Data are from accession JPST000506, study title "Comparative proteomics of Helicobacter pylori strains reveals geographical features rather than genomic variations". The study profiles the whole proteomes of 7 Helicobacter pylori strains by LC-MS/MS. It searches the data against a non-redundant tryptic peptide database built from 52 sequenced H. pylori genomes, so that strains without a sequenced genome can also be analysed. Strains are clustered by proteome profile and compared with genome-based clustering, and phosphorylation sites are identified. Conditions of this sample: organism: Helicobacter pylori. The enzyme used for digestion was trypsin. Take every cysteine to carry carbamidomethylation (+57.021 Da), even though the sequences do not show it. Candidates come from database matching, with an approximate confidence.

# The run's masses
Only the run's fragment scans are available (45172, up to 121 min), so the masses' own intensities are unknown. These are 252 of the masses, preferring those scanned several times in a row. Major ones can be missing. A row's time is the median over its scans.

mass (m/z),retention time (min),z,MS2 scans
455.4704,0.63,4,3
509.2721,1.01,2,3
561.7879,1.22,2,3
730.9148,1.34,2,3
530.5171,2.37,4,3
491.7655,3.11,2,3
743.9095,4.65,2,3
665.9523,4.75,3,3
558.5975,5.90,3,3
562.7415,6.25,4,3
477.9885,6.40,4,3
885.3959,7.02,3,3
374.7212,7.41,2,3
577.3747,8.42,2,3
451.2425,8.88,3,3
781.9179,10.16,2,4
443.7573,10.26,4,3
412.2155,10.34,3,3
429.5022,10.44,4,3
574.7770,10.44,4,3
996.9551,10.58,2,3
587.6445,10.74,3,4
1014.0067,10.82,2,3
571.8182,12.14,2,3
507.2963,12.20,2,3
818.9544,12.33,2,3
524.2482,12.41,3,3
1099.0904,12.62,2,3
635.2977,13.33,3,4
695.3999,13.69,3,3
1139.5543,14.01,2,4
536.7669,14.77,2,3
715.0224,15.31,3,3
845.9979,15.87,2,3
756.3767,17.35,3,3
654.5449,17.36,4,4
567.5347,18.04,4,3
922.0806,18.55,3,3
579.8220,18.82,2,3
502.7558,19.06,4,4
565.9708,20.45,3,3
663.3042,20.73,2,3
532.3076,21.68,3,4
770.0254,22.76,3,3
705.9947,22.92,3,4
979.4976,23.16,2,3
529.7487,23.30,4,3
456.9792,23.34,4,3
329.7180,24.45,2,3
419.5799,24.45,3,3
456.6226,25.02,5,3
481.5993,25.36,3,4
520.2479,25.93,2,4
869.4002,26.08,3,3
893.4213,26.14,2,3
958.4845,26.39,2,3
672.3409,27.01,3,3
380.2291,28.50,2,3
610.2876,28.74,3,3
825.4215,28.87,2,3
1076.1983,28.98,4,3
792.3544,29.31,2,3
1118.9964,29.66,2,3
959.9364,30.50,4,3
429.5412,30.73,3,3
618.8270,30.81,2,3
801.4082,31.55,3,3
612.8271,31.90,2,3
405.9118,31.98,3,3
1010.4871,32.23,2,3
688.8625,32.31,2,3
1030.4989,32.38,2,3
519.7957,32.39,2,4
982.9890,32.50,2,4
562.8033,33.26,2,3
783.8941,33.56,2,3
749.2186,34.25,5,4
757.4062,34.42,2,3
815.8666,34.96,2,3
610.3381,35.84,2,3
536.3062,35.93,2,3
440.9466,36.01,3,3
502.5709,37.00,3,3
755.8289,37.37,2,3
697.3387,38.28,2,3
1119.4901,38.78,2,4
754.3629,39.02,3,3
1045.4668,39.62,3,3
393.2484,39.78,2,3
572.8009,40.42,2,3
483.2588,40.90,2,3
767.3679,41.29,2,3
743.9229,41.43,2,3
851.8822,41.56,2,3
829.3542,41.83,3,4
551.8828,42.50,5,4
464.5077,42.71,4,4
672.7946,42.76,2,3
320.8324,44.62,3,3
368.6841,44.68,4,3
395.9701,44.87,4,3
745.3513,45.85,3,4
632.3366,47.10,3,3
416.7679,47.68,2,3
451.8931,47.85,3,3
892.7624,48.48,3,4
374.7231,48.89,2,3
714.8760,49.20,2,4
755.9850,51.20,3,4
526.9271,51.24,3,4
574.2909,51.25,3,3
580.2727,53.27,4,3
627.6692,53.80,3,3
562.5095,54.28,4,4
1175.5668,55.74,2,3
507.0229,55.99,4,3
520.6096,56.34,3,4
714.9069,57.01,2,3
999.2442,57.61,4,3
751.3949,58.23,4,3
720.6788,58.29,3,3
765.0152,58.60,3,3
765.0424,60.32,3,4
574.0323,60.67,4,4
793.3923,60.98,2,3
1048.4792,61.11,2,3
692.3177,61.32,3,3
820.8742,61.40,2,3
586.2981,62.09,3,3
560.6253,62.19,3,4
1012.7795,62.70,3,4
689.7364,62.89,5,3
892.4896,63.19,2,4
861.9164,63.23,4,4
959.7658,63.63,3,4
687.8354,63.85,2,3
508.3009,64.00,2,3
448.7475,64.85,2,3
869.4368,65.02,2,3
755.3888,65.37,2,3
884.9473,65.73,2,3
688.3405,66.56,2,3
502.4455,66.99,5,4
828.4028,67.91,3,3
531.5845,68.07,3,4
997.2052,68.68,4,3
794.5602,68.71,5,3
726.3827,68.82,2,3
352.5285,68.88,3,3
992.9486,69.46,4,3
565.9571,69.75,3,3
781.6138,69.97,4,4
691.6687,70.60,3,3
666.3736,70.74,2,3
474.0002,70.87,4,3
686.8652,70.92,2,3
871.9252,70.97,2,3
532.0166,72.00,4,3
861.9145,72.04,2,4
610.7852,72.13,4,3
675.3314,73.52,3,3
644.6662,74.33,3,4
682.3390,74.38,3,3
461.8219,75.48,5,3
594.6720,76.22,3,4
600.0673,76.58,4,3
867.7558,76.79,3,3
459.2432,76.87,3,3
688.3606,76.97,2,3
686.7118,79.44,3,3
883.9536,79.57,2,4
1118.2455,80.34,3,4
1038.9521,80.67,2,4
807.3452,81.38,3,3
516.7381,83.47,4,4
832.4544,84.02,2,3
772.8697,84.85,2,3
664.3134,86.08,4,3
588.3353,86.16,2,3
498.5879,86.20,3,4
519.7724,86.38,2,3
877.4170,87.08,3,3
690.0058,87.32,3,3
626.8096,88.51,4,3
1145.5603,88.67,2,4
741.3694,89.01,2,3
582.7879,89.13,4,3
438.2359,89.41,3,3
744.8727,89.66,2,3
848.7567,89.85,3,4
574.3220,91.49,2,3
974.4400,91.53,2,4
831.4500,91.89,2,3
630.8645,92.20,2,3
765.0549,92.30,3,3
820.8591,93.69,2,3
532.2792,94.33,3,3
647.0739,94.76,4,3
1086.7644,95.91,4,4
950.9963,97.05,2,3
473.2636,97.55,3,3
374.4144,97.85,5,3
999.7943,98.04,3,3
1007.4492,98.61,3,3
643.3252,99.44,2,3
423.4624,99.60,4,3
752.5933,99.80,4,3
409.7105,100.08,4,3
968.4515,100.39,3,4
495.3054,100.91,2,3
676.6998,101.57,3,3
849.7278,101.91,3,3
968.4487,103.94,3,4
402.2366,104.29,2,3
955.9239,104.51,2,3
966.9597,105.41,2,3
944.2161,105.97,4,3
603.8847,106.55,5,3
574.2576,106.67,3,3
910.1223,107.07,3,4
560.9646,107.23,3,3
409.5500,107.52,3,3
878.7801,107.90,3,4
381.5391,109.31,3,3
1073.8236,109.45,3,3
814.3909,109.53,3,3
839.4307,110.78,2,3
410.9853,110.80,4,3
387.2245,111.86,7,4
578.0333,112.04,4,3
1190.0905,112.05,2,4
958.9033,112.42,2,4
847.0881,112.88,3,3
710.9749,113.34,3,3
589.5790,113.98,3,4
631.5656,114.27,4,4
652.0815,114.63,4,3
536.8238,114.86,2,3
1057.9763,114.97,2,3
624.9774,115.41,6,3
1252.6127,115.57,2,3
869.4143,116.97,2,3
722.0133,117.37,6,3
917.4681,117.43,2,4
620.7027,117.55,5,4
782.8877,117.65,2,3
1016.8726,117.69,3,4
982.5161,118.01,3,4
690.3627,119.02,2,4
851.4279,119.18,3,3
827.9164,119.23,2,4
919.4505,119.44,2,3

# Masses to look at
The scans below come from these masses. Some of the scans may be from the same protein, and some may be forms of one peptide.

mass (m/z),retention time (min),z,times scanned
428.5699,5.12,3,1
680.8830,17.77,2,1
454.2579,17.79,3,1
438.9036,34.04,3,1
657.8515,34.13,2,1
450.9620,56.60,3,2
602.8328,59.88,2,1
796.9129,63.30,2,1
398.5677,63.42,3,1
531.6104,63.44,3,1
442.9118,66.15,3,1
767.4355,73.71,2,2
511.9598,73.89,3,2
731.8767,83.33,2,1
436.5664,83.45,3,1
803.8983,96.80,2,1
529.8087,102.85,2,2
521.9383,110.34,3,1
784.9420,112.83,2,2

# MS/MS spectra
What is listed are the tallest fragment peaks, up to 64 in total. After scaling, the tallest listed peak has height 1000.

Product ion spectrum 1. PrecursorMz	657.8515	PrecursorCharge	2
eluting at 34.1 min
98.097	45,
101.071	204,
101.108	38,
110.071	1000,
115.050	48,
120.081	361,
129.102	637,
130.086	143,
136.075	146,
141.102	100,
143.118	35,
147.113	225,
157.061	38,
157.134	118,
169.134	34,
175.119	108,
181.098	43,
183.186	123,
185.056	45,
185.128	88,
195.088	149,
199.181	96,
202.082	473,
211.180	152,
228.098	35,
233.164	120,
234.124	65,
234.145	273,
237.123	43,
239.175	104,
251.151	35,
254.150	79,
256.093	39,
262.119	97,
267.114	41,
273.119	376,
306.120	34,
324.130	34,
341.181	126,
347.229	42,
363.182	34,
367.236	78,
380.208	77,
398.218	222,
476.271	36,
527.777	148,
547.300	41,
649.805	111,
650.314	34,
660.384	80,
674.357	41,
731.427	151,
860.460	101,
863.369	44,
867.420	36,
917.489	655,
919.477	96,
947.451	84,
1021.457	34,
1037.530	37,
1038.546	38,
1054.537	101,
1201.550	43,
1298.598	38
Interpreted peaks: 175.119 y1 +R | 363.182 y3 +GM | 476.271 y4 +I | 547.300 y5 +A | 660.384 y6 +I | 731.427 y7 +A | 860.460 y8 +E | 917.489 y9 +G | 1054.537 y10 +H | 527.777 y10^2 | 398.218 b3 +FLH | 1037.530 y10-17 | 380.208 b3-18 | 233.164 a2 | 306.120 internal-HGE-18 | 324.130 internal-HGE | 110.071 H immonium | 120.081 F immonium
Sequence: FLHGEAIAIGMR (99%)

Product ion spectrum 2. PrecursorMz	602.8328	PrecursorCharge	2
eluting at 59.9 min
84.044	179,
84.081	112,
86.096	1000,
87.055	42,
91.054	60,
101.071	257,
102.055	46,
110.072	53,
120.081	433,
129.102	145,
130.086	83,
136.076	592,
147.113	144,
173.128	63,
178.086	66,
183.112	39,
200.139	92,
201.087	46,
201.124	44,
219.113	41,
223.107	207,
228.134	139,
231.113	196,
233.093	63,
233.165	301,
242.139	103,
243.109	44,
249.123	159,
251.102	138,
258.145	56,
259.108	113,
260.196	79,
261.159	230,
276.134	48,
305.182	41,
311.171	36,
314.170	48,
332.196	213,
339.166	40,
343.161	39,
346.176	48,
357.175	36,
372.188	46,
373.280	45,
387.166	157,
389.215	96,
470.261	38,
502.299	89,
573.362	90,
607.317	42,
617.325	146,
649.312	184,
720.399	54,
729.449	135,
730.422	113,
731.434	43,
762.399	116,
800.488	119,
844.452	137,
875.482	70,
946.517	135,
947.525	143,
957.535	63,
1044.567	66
Interpreted peaks: 147.113 y1 +K | 260.196 y2 +I | 373.280 y3 +I | 573.362 y5 +AE | 729.449 y7 +GV | 800.488 y8 +A | 129.102 y1-18 | 130.086 y1-17 | 259.108 b2-18 | 387.166 b3-18 | 102.055 a1 | 249.123 a2 | 228.134 internal-AGV | 314.170 internal-AEI | 357.175 internal-GVAE | 84.044 E-18 immonium | 84.081 K-17 immonium | 86.096 L/I immonium | 101.071 Q immonium | 120.081 F immonium
Sequence: EFQAGVAEIIK (99%)

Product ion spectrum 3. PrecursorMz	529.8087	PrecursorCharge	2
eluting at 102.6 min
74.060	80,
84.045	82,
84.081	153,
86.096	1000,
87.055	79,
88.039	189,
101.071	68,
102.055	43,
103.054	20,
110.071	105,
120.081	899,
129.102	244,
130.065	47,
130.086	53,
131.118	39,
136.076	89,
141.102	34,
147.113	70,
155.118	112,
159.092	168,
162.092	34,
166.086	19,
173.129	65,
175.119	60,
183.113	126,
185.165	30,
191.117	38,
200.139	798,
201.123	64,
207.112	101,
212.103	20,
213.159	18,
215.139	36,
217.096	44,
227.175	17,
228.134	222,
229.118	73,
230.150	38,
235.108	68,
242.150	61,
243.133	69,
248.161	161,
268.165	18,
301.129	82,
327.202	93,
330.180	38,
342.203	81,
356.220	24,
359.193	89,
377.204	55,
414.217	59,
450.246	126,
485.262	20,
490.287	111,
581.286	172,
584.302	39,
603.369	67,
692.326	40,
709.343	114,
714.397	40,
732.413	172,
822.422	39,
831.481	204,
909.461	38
Interpreted peaks: 147.113 y1 +K | 248.161 y2 +T | 377.204 y3 +E | 490.287 y4 +L | 603.369 y5 +I | 732.413 y6 +E | 831.481 y7 +V | 228.134 b2 +NL | 327.202 b3 +V | 129.102 y1-18 | 130.086 y1-17 | 230.150 y2-18 | 359.193 y3-18 | 714.397 y6-18 | 87.055 a1 | 200.139 a2 | 185.165 internal-LV-28 | 201.123 internal-VE-28 | 213.159 internal-LV | 215.139 internal-EI-28 | 227.175 internal-IL | 229.118 internal-VE | 243.133 internal-EI | 342.203 internal-LVE | 356.220 internal-EIL | 485.262 internal-EILE | 74.060 T immonium | 84.045 E-18 immonium | 84.081 K-17 immonium | 86.096 L/I immonium | 102.055 E immonium
Sequence: NLVEILETK (99%)
Likely co-fragmented peptide: FSLQMGAFR (2+, m/z 528.77): 175.119 y1 | 235.108 b2 | 450.246 y4 | 581.286 y5 | 709.343 y6 | 909.461 y8

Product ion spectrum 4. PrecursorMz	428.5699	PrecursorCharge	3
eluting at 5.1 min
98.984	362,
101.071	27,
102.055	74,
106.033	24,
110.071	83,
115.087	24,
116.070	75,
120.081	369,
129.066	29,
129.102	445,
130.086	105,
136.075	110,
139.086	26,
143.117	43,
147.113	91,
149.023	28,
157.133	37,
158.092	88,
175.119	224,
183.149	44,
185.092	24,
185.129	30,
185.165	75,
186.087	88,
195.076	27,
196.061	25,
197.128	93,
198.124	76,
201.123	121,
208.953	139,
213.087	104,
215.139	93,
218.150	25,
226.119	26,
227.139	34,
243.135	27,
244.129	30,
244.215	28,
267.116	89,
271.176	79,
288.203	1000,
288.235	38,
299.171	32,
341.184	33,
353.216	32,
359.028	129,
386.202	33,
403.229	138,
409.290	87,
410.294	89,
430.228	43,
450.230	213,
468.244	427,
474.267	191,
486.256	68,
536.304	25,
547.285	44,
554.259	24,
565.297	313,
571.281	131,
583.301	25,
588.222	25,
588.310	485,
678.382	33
Interpreted peaks: 175.119 y1 +R | 288.203 y2 +L | 403.229 y3 +D | 474.267 y4 +A | 588.310 y5 +N | 243.135 b2 +EI | 486.256 b4 +KD | 158.092 y1-17 | 271.176 y2-17 | 386.202 y3-17 | 571.281 y5-17 | 353.216 b3-18 | 468.244 b4-18 | 565.297 b5-18 | 678.382 b6-18 | 102.055 a1 | 215.139 a2 | 185.092 internal-DP-28 | 186.087 internal-NA | 213.087 internal-DP | 244.129 internal-KD | 299.171 internal-LNA | 341.184 internal-KDP
Sequence: EIKDPLNADLR (99%)

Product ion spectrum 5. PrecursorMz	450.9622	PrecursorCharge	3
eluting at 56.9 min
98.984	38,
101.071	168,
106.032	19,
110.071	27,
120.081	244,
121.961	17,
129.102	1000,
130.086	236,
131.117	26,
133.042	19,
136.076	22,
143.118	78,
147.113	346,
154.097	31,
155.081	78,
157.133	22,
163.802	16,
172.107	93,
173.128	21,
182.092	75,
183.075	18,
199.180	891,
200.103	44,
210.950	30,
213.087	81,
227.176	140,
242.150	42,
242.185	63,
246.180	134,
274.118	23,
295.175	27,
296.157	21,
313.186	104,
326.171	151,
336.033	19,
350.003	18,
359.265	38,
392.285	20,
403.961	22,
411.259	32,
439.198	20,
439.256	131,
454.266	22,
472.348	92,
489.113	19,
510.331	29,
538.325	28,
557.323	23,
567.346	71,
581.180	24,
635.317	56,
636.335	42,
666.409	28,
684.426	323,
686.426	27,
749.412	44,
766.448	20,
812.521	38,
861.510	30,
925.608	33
Interpreted peaks: 147.113 y1 +K | 246.180 y2 +V | 359.265 y3 +L | 472.348 y4 +I | 684.426 y6 +PD | 812.521 y7 +K | 925.608 y8 +L | 227.176 b2 +LI | 129.102 y1-18 | 130.086 y1-17 | 666.409 y6-18 | 861.510 b8-18 | 199.180 a2 | 172.107 internal-QA-28 | 200.103 internal-QA | 213.087 internal-PD | 242.150 internal-IQ | 242.185 internal-LK | 313.186 internal-IQA | 326.171 internal-PDI | 439.256 internal-PDIL | 454.266 internal-LKPD | 538.325 internal-PDILV | 101.071 Q immonium
Sequence: LIQALKPDILVK (99%)

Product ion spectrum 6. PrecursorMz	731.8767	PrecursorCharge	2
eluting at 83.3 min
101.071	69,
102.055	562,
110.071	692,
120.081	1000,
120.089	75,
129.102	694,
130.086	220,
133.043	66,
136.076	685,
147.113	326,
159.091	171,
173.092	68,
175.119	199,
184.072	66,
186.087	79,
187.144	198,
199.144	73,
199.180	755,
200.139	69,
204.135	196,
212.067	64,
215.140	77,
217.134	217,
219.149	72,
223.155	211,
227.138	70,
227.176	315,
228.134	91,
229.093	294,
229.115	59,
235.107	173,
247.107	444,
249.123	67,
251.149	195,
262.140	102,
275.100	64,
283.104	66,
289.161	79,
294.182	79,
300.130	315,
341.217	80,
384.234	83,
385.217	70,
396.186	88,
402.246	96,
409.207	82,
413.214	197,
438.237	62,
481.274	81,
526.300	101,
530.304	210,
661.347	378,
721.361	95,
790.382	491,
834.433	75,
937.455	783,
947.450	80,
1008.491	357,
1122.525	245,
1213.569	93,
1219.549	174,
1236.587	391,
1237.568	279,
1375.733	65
Interpreted peaks: 175.119 y1 +R | 289.161 y2 +N | 402.246 y3 +L | 530.304 y4 +Q | 661.347 y5 +M | 790.382 y6 +E | 937.455 y7 +F | 1008.491 y8 +A | 1122.525 y9 +N | 1236.587 y10 +N | 227.176 b2 +IL | 341.217 b3 +N | 526.300 b5 +NA | 384.234 y3-18 | 385.217 y3-17 | 1219.549 y10-17 | 438.237 b4-17 | 199.180 a2 | 186.087 internal-NA | 200.139 internal-LN-28 | 228.134 internal-LN | 229.093 internal-NN | 300.130 internal-NNA | 413.214 internal-LNNA | 101.071 Q immonium | 102.055 E immonium | 120.081 F immonium
Sequence: ILNNAFEMQLNR (99%)

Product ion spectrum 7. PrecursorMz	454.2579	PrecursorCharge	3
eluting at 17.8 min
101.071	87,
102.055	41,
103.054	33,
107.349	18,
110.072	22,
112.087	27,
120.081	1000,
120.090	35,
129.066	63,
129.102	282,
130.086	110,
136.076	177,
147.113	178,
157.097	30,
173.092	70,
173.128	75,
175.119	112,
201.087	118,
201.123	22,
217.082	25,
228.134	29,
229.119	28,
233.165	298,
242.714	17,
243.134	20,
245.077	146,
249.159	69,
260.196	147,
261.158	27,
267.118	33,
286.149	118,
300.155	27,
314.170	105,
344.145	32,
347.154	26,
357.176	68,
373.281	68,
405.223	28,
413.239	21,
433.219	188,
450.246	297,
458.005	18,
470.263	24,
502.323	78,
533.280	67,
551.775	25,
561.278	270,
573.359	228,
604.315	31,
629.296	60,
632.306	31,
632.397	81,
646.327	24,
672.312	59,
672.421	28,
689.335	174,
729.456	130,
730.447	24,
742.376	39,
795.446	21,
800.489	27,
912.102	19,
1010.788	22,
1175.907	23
Against scan 2, the neutral mass is about 156.10 Da heavier. Shared peaks include scan 2's y1, y2, y3, y5, y7 and y8.
Interpreted peaks: 147.113 y1 +K | 260.196 y2 +I | 373.281 y3 +I | 502.323 y4 +E | 573.359 y5 +A | 672.421 y6 +V | 729.456 y7 +G | 800.489 y8 +A | 286.149 b2 +RE | 433.219 b3 +F | 561.278 b4 +Q | 632.306 b5 +A | 689.335 b6 +G | 129.102 y1-18 | 130.086 y1-17 | 672.312 b6-17 | 405.223 a3 | 533.280 a4 | 129.066 internal-AG | 157.097 internal-GV | 173.092 internal-AE-28 | 201.087 internal-AE | 228.134 internal-AGV | 243.134 internal-EI | 300.155 internal-VAE | 314.170 internal-AEI | 357.176 internal-GVAE | 413.239 internal-VAEI | 101.071 Q immonium | 102.055 E immonium | 112.087 R-17 immonium | 120.081 F immonium
Sequence: REFQAGVAEIIK (99%)

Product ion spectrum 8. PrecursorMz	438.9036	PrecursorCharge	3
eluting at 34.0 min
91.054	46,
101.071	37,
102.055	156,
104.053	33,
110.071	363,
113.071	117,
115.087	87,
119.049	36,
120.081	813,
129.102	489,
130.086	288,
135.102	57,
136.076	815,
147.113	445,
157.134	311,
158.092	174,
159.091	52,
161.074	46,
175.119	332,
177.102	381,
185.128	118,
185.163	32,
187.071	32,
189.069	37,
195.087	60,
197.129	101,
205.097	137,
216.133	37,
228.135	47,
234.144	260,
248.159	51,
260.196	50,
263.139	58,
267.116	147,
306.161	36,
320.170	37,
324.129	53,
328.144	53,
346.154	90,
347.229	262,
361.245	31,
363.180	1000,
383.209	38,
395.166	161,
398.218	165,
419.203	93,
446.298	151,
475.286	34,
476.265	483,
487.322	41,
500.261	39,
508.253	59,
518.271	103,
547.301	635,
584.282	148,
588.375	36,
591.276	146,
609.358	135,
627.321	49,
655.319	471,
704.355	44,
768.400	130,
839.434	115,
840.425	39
Same neutral mass as scan 1, at another charge and at about the same time. Recurring here: scan 1's b3, y1, y3, y4 and y5.
Interpreted peaks: 175.119 y1 +R | 306.161 y2 +M | 363.180 y3 +G | 476.265 y4 +I | 547.301 y5 +A | 398.218 b3 +FLH | 584.282 b5 +GE | 655.319 b6 +A | 768.400 b7 +I | 839.434 b8 +A | 158.092 y1-17 | 346.154 y3-17 | 627.321 a6 | 157.134 internal-AI-28 | 161.074 internal-GM-28 | 185.128 internal-AI | 187.071 internal-GE | 189.069 internal-GM | 195.087 internal-HG | 324.129 internal-HGE | 395.166 internal-HGEA | 102.055 E immonium | 104.053 M immonium | 110.071 H immonium | 120.081 F immonium
Sequence: FLHGEAIAIGMR (99%)

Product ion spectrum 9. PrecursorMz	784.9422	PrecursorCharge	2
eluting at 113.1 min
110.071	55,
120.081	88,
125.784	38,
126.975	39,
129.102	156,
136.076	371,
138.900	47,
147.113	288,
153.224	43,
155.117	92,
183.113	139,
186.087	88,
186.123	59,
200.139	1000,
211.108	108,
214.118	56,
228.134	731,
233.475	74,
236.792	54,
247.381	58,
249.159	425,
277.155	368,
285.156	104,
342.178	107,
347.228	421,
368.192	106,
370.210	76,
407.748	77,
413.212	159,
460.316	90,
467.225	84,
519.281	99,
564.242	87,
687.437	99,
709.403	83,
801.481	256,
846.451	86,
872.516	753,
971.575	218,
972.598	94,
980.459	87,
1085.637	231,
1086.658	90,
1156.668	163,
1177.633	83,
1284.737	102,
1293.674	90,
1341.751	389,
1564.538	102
Interpreted peaks: 147.113 y1 +K | 347.228 y3 +SL | 460.316 y4 +I | 687.437 y6 +NL | 801.481 y7 +N | 872.516 y8 +A | 971.575 y9 +V | 1085.637 y10 +N | 1156.668 y11 +A | 1284.737 y13 +GA | 1341.751 y14 +G | 228.134 b2 +NL | 285.156 b3 +G | 342.178 b4 +G | 413.212 b5 +A | 129.102 y1-18 | 211.108 b2-17 | 467.225 b6-17 | 200.139 a2 | 186.087 internal-AN | 186.123 internal-NV-28 | 214.118 internal-NV
Sequence: NLGGAANVANNLISLK (99%)

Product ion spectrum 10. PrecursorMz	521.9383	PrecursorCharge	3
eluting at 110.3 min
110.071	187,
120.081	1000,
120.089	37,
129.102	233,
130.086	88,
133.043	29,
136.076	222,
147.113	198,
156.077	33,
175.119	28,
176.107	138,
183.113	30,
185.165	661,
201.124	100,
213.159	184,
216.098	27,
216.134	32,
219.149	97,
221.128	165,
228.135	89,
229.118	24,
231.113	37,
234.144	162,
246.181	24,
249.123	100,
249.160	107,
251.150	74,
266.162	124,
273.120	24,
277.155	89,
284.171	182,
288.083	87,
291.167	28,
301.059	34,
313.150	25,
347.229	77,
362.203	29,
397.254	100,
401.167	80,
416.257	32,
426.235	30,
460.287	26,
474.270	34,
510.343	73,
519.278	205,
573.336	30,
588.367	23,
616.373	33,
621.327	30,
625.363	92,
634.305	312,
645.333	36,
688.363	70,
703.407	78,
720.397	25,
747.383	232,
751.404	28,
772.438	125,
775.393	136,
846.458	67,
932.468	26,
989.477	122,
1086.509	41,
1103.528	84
Interpreted peaks: 147.113 y1 +K | 284.171 y2 +H | 397.254 y3 +L | 510.343 y4 +I | 625.363 y5 +D | 772.438 y6 +F | 932.468 y7 +C | 989.477 y8 +G | 1103.528 y9 +N | 213.159 b2 +IV | 129.102 y1-18 | 130.086 y1-17 | 266.162 y2-18 | 1086.509 y9-17 | 185.165 a2 | 201.124 internal-DI-28 | 216.098 internal-TN | 221.128 internal-FT-28 | 229.118 internal-DI | 231.113 internal-FT-18 | 249.123 internal-FT | 251.150 internal-LH | 273.120 internal-TNG | 110.071 H immonium | 120.081 F immonium | 133.043 C(cam) immonium
Sequence: IVFTNGCFDILHK (50%); else IVFTNGCFDLLHK (50%)
Likely co-fragmented peptide: YLLSSGVVLDGDISK (3+, m/z 522.62): 234.144 y2 | 277.155 b2 | 347.229 y3 | 519.278 y5 | 621.327 b6 | 634.305 y6 | 747.383 y7 | 846.458 y8

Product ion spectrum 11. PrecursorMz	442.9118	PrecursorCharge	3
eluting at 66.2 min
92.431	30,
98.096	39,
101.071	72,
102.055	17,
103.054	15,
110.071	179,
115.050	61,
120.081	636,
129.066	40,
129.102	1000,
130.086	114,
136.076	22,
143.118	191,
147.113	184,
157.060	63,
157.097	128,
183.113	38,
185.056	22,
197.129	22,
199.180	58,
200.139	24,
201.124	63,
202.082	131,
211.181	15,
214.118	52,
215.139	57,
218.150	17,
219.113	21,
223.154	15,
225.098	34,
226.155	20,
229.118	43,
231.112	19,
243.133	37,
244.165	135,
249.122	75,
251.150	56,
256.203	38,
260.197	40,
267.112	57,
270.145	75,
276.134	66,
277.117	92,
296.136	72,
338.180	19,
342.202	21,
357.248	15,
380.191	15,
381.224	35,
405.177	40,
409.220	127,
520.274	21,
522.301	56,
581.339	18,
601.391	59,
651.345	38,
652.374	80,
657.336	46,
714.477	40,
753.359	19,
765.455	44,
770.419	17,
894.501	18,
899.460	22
Interpreted peaks: 147.113 y1 +K | 244.165 y2 +P | 357.248 y3 +I | 581.339 y5 +SH | 652.374 y6 +A | 765.455 y7 +I | 894.501 y8 +E | 157.097 b2 +GV | 214.118 b3 +G | 130.086 y1-17 | 226.155 y2-18 | 129.102 a2 | 101.071 internal-GA-28 | 129.066 internal-GA | 215.139 internal-EI-28 | 219.113 internal-AF | 223.154 internal-HI-28 | 225.098 internal-SH | 243.133 internal-EI | 249.122 internal-FE-28 | 251.150 internal-HI | 276.134 internal-GAF | 277.117 internal-FE | 296.136 internal-ASH | 338.180 internal-SHI | 405.177 internal-GAFE | 409.220 internal-IASH | 102.055 E immonium | 110.071 H immonium | 120.081 F immonium
Sequence: GVGAFEIASHIPK picked at isotope +1 (99%)

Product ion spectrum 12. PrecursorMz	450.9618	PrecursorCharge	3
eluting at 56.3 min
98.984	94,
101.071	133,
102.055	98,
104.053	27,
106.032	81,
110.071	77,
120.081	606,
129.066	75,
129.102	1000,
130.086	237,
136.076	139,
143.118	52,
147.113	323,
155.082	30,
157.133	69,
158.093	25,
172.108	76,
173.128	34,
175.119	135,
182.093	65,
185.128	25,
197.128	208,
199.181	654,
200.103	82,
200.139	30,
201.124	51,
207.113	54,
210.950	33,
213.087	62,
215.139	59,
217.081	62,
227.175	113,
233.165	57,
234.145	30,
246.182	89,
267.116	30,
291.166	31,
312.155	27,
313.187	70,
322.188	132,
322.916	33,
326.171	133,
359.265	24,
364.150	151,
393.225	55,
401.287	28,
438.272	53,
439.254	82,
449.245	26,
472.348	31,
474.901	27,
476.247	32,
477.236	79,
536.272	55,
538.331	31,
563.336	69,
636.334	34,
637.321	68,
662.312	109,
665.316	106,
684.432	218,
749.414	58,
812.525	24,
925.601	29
The same precursor as scan 5. Recurring here: that scan's b2, y1, y2, y3, y4, y6, y7 and y8.
Interpreted peaks: 147.113 y1 +K | 246.182 y2 +V | 359.265 y3 +L | 472.348 y4 +I | 684.432 y6 +PD | 812.525 y7 +K | 925.601 y8 +L | 227.175 b2 +LI | 129.102 y1-18 | 130.086 y1-17 | 199.181 a2 | 313.187 internal-IQA | 326.171 internal-PDI | 439.254 internal-PDIL | 101.071 Q immonium
Sequence: LIQALKPDILVK (99%)

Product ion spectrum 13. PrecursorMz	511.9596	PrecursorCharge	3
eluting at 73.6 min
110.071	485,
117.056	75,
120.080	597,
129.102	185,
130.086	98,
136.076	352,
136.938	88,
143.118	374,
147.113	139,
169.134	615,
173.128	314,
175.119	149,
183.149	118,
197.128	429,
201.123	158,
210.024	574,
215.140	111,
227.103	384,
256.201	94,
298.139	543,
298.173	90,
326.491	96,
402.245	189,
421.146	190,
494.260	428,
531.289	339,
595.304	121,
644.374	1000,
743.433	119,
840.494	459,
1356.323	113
Interpreted peaks: 175.119 y1 +R | 402.245 y3 +VQ | 531.289 y4 +E | 644.374 y5 +L | 743.433 y6 +V | 840.494 y7 +P | 201.123 b2 +LS | 298.173 b3 +P | 595.304 b6 +EAP | 173.128 a2 | 298.139 internal-PEA | 494.260 internal-PEAPV
Sequence: LSPEAPVPVLEVQR (99%)

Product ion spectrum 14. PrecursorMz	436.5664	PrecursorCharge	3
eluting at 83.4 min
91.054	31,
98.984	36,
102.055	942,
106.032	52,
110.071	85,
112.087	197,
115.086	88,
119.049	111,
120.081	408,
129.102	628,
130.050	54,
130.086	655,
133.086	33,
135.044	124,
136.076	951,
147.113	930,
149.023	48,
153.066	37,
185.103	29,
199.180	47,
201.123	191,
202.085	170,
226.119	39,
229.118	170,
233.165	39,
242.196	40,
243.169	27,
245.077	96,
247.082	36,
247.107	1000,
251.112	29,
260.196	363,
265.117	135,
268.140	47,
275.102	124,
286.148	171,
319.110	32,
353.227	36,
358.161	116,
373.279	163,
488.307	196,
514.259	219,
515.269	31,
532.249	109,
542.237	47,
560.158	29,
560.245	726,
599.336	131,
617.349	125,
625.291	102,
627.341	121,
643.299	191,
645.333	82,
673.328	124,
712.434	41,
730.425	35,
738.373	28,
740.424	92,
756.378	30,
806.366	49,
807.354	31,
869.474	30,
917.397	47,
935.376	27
Interpreted peaks: 147.113 y1 +K | 260.196 y2 +L | 373.279 y3 +L | 488.307 y4 +D | 617.349 y5 +E | 129.102 y1-18 | 130.086 y1-17 | 243.169 y2-17 | 599.336 y5-18 | 275.102 b2-18 | 560.245 b4-18 | 673.328 b5-18 | 917.397 b7-18 | 102.055 a1 | 265.117 a2 | 201.123 internal-DL-28 | 229.118 internal-DL | 245.077 internal-ED | 268.140 internal-ER-18 | 286.148 internal-ER | 358.161 internal-IED | 514.259 internal-RIED | 112.087 R-17 immonium | 136.076 Y immonium
Sequence: EYERIEDLLK (99%)

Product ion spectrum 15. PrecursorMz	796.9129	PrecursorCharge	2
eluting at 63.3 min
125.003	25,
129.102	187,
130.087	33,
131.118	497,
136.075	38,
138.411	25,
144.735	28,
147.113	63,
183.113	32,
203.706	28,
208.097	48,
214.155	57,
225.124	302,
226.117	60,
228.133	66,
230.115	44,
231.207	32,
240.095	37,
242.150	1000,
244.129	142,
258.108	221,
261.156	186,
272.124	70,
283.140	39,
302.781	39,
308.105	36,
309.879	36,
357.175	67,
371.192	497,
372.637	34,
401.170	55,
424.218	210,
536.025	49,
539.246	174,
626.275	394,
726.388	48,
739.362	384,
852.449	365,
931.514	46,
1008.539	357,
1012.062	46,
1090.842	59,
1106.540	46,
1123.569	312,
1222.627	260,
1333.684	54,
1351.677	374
Interpreted peaks: 147.113 y1 +K | 261.156 y2 +N | 424.218 y3 +Y | 539.246 y4 +D | 626.275 y5 +S | 739.362 y6 +L | 852.449 y7 +I | 1008.539 y9 +GV | 1123.569 y10 +D | 1222.627 y11 +V | 1351.677 y12 +E | 242.150 b2 +IQ | 371.192 b3 +E | 129.102 y1-18 | 130.087 y1-17 | 244.129 y2-17 | 1106.540 y10-17 | 225.124 b2-17 | 214.155 a2 | 230.115 internal-QE-28 | 258.108 internal-QE | 272.124 internal-VDG | 357.175 internal-QEV | 401.170 internal-EVDG | 136.075 Y immonium
Sequence: IQEVDGVILSDYNK (99%)

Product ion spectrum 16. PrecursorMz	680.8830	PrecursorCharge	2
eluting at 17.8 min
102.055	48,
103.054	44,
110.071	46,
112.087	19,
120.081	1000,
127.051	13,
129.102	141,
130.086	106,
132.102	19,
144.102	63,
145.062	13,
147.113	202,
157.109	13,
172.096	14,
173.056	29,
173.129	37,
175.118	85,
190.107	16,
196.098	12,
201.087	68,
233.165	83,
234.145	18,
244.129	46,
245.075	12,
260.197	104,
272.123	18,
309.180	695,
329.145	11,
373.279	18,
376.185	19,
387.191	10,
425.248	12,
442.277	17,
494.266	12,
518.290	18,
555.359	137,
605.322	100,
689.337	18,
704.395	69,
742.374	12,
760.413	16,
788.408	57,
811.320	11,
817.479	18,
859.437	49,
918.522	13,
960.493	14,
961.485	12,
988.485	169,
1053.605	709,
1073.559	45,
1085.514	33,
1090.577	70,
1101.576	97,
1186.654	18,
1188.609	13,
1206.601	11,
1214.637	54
Same neutral mass as scan 7, at another charge and at about the same time. Shared peaks include scan 7's b6, y1, y2 and y3.
Interpreted peaks: 147.113 y1 +K | 260.197 y2 +I | 373.279 y3 +I | 689.337 b6 | 788.408 b7 +V | 859.437 b8 +A | 988.485 b9 +E | 1101.576 b10 +I | 1214.637 b11 +I | 129.102 y1-18 | 130.086 y1-17 | 555.359 y5-18 | 1186.654 y11-18 | 760.413 a7 | 960.493 a9 | 201.087 internal-AE | 102.055 E immonium | 112.087 R-17 immonium | 120.081 F immonium
Sequence: REFQAGVAEIIK (99%)

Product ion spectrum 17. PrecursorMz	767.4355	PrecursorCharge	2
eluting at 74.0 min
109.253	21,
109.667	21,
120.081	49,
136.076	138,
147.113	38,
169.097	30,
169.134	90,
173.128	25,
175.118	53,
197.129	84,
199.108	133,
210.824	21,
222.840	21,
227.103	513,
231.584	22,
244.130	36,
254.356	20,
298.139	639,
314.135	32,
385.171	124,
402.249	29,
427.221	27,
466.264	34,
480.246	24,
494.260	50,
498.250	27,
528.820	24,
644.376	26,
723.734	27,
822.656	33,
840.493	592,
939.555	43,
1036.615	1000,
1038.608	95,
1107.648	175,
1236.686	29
Same neutral mass as scan 13, in a different charge state and at about the same time. The peaks in common include scan 13's y1, y3, y5 and y7.
Interpreted peaks: 175.118 y1 +R | 402.249 y3 +VQ | 644.376 y5 +LE | 840.493 y7 +PV | 939.555 y8 +V | 1036.615 y9 +P | 1107.648 y10 +A | 1236.686 y11 +E | 427.221 b4 | 498.250 b5 +A | 480.246 b5-18 | 173.128 a2 | 169.097 internal-AP | 169.134 internal-PV-28 | 197.129 internal-PV | 199.108 internal-PE-28 | 227.103 internal-PE | 298.139 internal-PEA | 314.135 internal-SPE | 385.171 internal-SPEA | 494.260 internal-PEAPV
Sequence: LSPEAPVPVLEVQR (99%)

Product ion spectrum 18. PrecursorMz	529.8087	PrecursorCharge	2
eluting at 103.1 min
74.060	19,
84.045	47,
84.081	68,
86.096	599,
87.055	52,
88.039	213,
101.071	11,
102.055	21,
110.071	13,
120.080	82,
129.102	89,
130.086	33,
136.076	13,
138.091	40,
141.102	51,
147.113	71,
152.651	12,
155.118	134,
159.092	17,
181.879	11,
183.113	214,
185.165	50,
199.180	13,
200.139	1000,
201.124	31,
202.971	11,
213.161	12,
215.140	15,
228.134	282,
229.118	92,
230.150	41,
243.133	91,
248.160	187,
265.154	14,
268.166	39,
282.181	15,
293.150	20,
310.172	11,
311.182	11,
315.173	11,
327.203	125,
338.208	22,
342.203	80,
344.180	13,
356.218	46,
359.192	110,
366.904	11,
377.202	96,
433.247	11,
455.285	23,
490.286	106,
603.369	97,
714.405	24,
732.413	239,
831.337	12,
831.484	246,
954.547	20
Same precursor as scan 3. Shared peaks include scan 3's b3, y1, y2, y3, y4, y5, y6 and y7.
Interpreted peaks: 147.113 y1 +K | 248.160 y2 +T | 377.202 y3 +E | 490.286 y4 +L | 603.369 y5 +I | 732.413 y6 +E | 831.484 y7 +V | 228.134 b2 +NL | 327.203 b3 +V | 129.102 y1-18 | 130.086 y1-17 | 230.150 y2-18 | 359.192 y3-18 | 714.405 y6-18 | 310.172 b3-17 | 87.055 a1 | 200.139 a2 | 185.165 internal-LV-28 | 201.124 internal-VE-28 | 213.161 internal-LV | 215.140 internal-EI-28 | 229.118 internal-VE | 243.133 internal-EI | 338.208 internal-EIL-18 | 342.203 internal-LVE | 344.180 internal-LET | 356.218 internal-EIL | 455.285 internal-LVEI | 74.060 T immonium | 84.045 E-18 immonium | 84.081 K-17 immonium | 86.096 L/I immonium | 102.055 E immonium
Sequence: NLVEILETK (99%)

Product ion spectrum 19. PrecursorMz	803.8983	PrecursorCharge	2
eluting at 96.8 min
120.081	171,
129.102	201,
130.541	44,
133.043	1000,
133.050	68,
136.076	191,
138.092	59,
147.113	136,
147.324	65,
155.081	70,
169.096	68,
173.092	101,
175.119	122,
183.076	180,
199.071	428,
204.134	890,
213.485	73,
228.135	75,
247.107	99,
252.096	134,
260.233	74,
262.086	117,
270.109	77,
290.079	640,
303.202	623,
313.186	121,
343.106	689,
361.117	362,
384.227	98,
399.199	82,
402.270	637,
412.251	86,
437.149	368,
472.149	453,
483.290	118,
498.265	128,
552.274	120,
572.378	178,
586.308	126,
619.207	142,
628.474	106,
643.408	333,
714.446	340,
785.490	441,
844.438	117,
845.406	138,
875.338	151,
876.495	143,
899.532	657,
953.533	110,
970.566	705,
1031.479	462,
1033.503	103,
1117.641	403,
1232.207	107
Interpreted peaks: 147.113 y1 +K | 204.134 y2 +G | 303.202 y3 +V | 402.270 y4 +V | 572.378 y6 +AV | 643.408 y7 +A | 714.446 y8 +A | 785.490 y9 +A | 899.532 y10 +N | 970.566 y11 +A | 1117.641 y12 +F | 361.117 b3 +EAC | 129.102 y1-18 | 953.533 y11-17 | 183.076 b2-18 | 343.106 b3-18 | 472.149 b4-18 | 619.207 b5-18 | 875.338 b8-18 | 173.092 a2 | 262.086 internal-CE-28 | 290.079 internal-CE | 313.186 internal-AAAV | 437.149 internal-CEF | 120.081 F immonium | 133.043 C(cam) immonium
Sequence: EACEFANAAAAVVVGK (99%)

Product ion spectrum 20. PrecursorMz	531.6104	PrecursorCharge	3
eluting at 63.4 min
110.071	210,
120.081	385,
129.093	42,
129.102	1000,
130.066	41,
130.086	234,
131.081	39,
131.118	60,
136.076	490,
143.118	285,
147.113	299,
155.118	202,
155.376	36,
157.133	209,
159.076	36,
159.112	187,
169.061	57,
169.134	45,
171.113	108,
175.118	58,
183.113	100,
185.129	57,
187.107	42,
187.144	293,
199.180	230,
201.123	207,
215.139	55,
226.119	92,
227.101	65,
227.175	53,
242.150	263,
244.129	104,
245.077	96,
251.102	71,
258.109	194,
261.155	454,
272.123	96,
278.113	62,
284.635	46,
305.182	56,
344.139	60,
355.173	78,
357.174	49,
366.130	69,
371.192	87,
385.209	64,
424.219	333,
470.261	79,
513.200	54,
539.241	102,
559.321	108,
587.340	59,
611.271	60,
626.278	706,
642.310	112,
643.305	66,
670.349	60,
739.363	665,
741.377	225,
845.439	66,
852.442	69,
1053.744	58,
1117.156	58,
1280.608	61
Same neutral mass as scan 15, in a different charge state and at about the same time. Shared peaks include that scan's b3, y1, y2, y3, y4, y5, y6 and y7.
Interpreted peaks: 147.113 y1 +K | 261.155 y2 +N | 131.081 y2^2 | 424.219 y3 +Y | 539.241 y4 +D | 626.278 y5 +S | 739.363 y6 +L | 852.442 y7 +I | 242.150 b2 +IQ | 371.192 b3 +E | 470.261 b4 +V | 642.310 b6 +DG | 741.377 b7 +V | 129.102 y1-18 | 130.086 y1-17 | 244.129 y2-17 | 183.113 internal-LS-18 | 199.180 internal-IL-28 | 201.123 internal-LS | 227.175 internal-IL | 258.109 internal-QE | 272.123 internal-VDG | 278.113 internal-YN | 357.174 internal-QEV | 366.130 internal-SDY | 385.209 internal-DGVI | 136.076 Y immonium
Sequence: IQEVDGVILSDYNK (99%)

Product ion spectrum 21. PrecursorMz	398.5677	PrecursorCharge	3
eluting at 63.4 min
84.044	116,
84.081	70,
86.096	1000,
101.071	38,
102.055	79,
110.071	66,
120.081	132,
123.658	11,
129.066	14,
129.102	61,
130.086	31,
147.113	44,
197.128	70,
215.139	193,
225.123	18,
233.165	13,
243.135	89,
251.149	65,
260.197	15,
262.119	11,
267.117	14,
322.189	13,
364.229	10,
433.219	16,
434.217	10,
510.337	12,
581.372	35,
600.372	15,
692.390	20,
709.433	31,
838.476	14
Interpreted peaks: 147.113 y1 +K | 260.197 y2 +L | 510.337 y4 +LH | 581.372 y5 +A | 709.433 y6 +Q | 838.476 y7 +E | 243.135 b2 +IE | 129.102 y1-18 | 130.086 y1-17 | 225.123 b2-18 | 215.139 a2 | 251.149 internal-LH | 322.189 internal-ALH | 84.044 E-18 immonium | 84.081 K-17 immonium | 86.096 L/I immonium | 101.071 Q immonium | 102.055 E immonium | 110.071 H immonium
Sequence: IELEQALHLK (99%)

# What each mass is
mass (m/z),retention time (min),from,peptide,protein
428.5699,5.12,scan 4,EIKDPLNADLR,rfaE1
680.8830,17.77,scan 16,REFQAGVAEIIK,aroB
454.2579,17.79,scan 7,REFQAGVAEIIK,aroB
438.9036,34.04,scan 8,FLHGEAIAIGMR,aroB
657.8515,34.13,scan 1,FLHGEAIAIGMR,aroB
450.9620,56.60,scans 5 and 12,LIQALKPDILVK,rfaE1
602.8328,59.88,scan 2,EFQAGVAEIIK,aroB
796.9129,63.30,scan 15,IQEVDGVILSDYNK,a variant or close relative of rfaE1
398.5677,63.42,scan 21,IELEQALHLK,rfaE1
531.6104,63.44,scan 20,IQEVDGVILSDYNK,a variant or close relative of rfaE1
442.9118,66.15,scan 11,GVGAFEIASHIPK picked at isotope +1,aroB
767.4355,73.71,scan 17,LSPEAPVPVLEVQR,rfaE1
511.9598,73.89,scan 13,LSPEAPVPVLEVQR,rfaE1
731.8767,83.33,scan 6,ILNNAFEMQLNR,aroB
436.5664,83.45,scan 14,EYERIEDLLK,aroB (or a close relative)
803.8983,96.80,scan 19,EACEFANAAAAVVVGK,rfaE1
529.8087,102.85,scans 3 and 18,NLVEILETK,a variant or close relative of aroB
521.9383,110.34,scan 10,IVFTNGCFDILHK (I or L uncertain),rfaE1
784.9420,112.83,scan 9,NLGGAANVANNLISLK,rfaE1

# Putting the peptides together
- Scans 1, 2, 3, 6, 7, 8, 11, 14, 16 and 18: 7 peptides of 3-dehydroquinate synthase (aroB, Q9ZMF2) or of its close relatives.
- Scans 4, 5, 9, 10, 12, 13, 15, 17, 19, 20 and 21: 8 peptides of Bifunctional protein HldE (rfaE1, A0AAE7PAY5) or of its close relatives.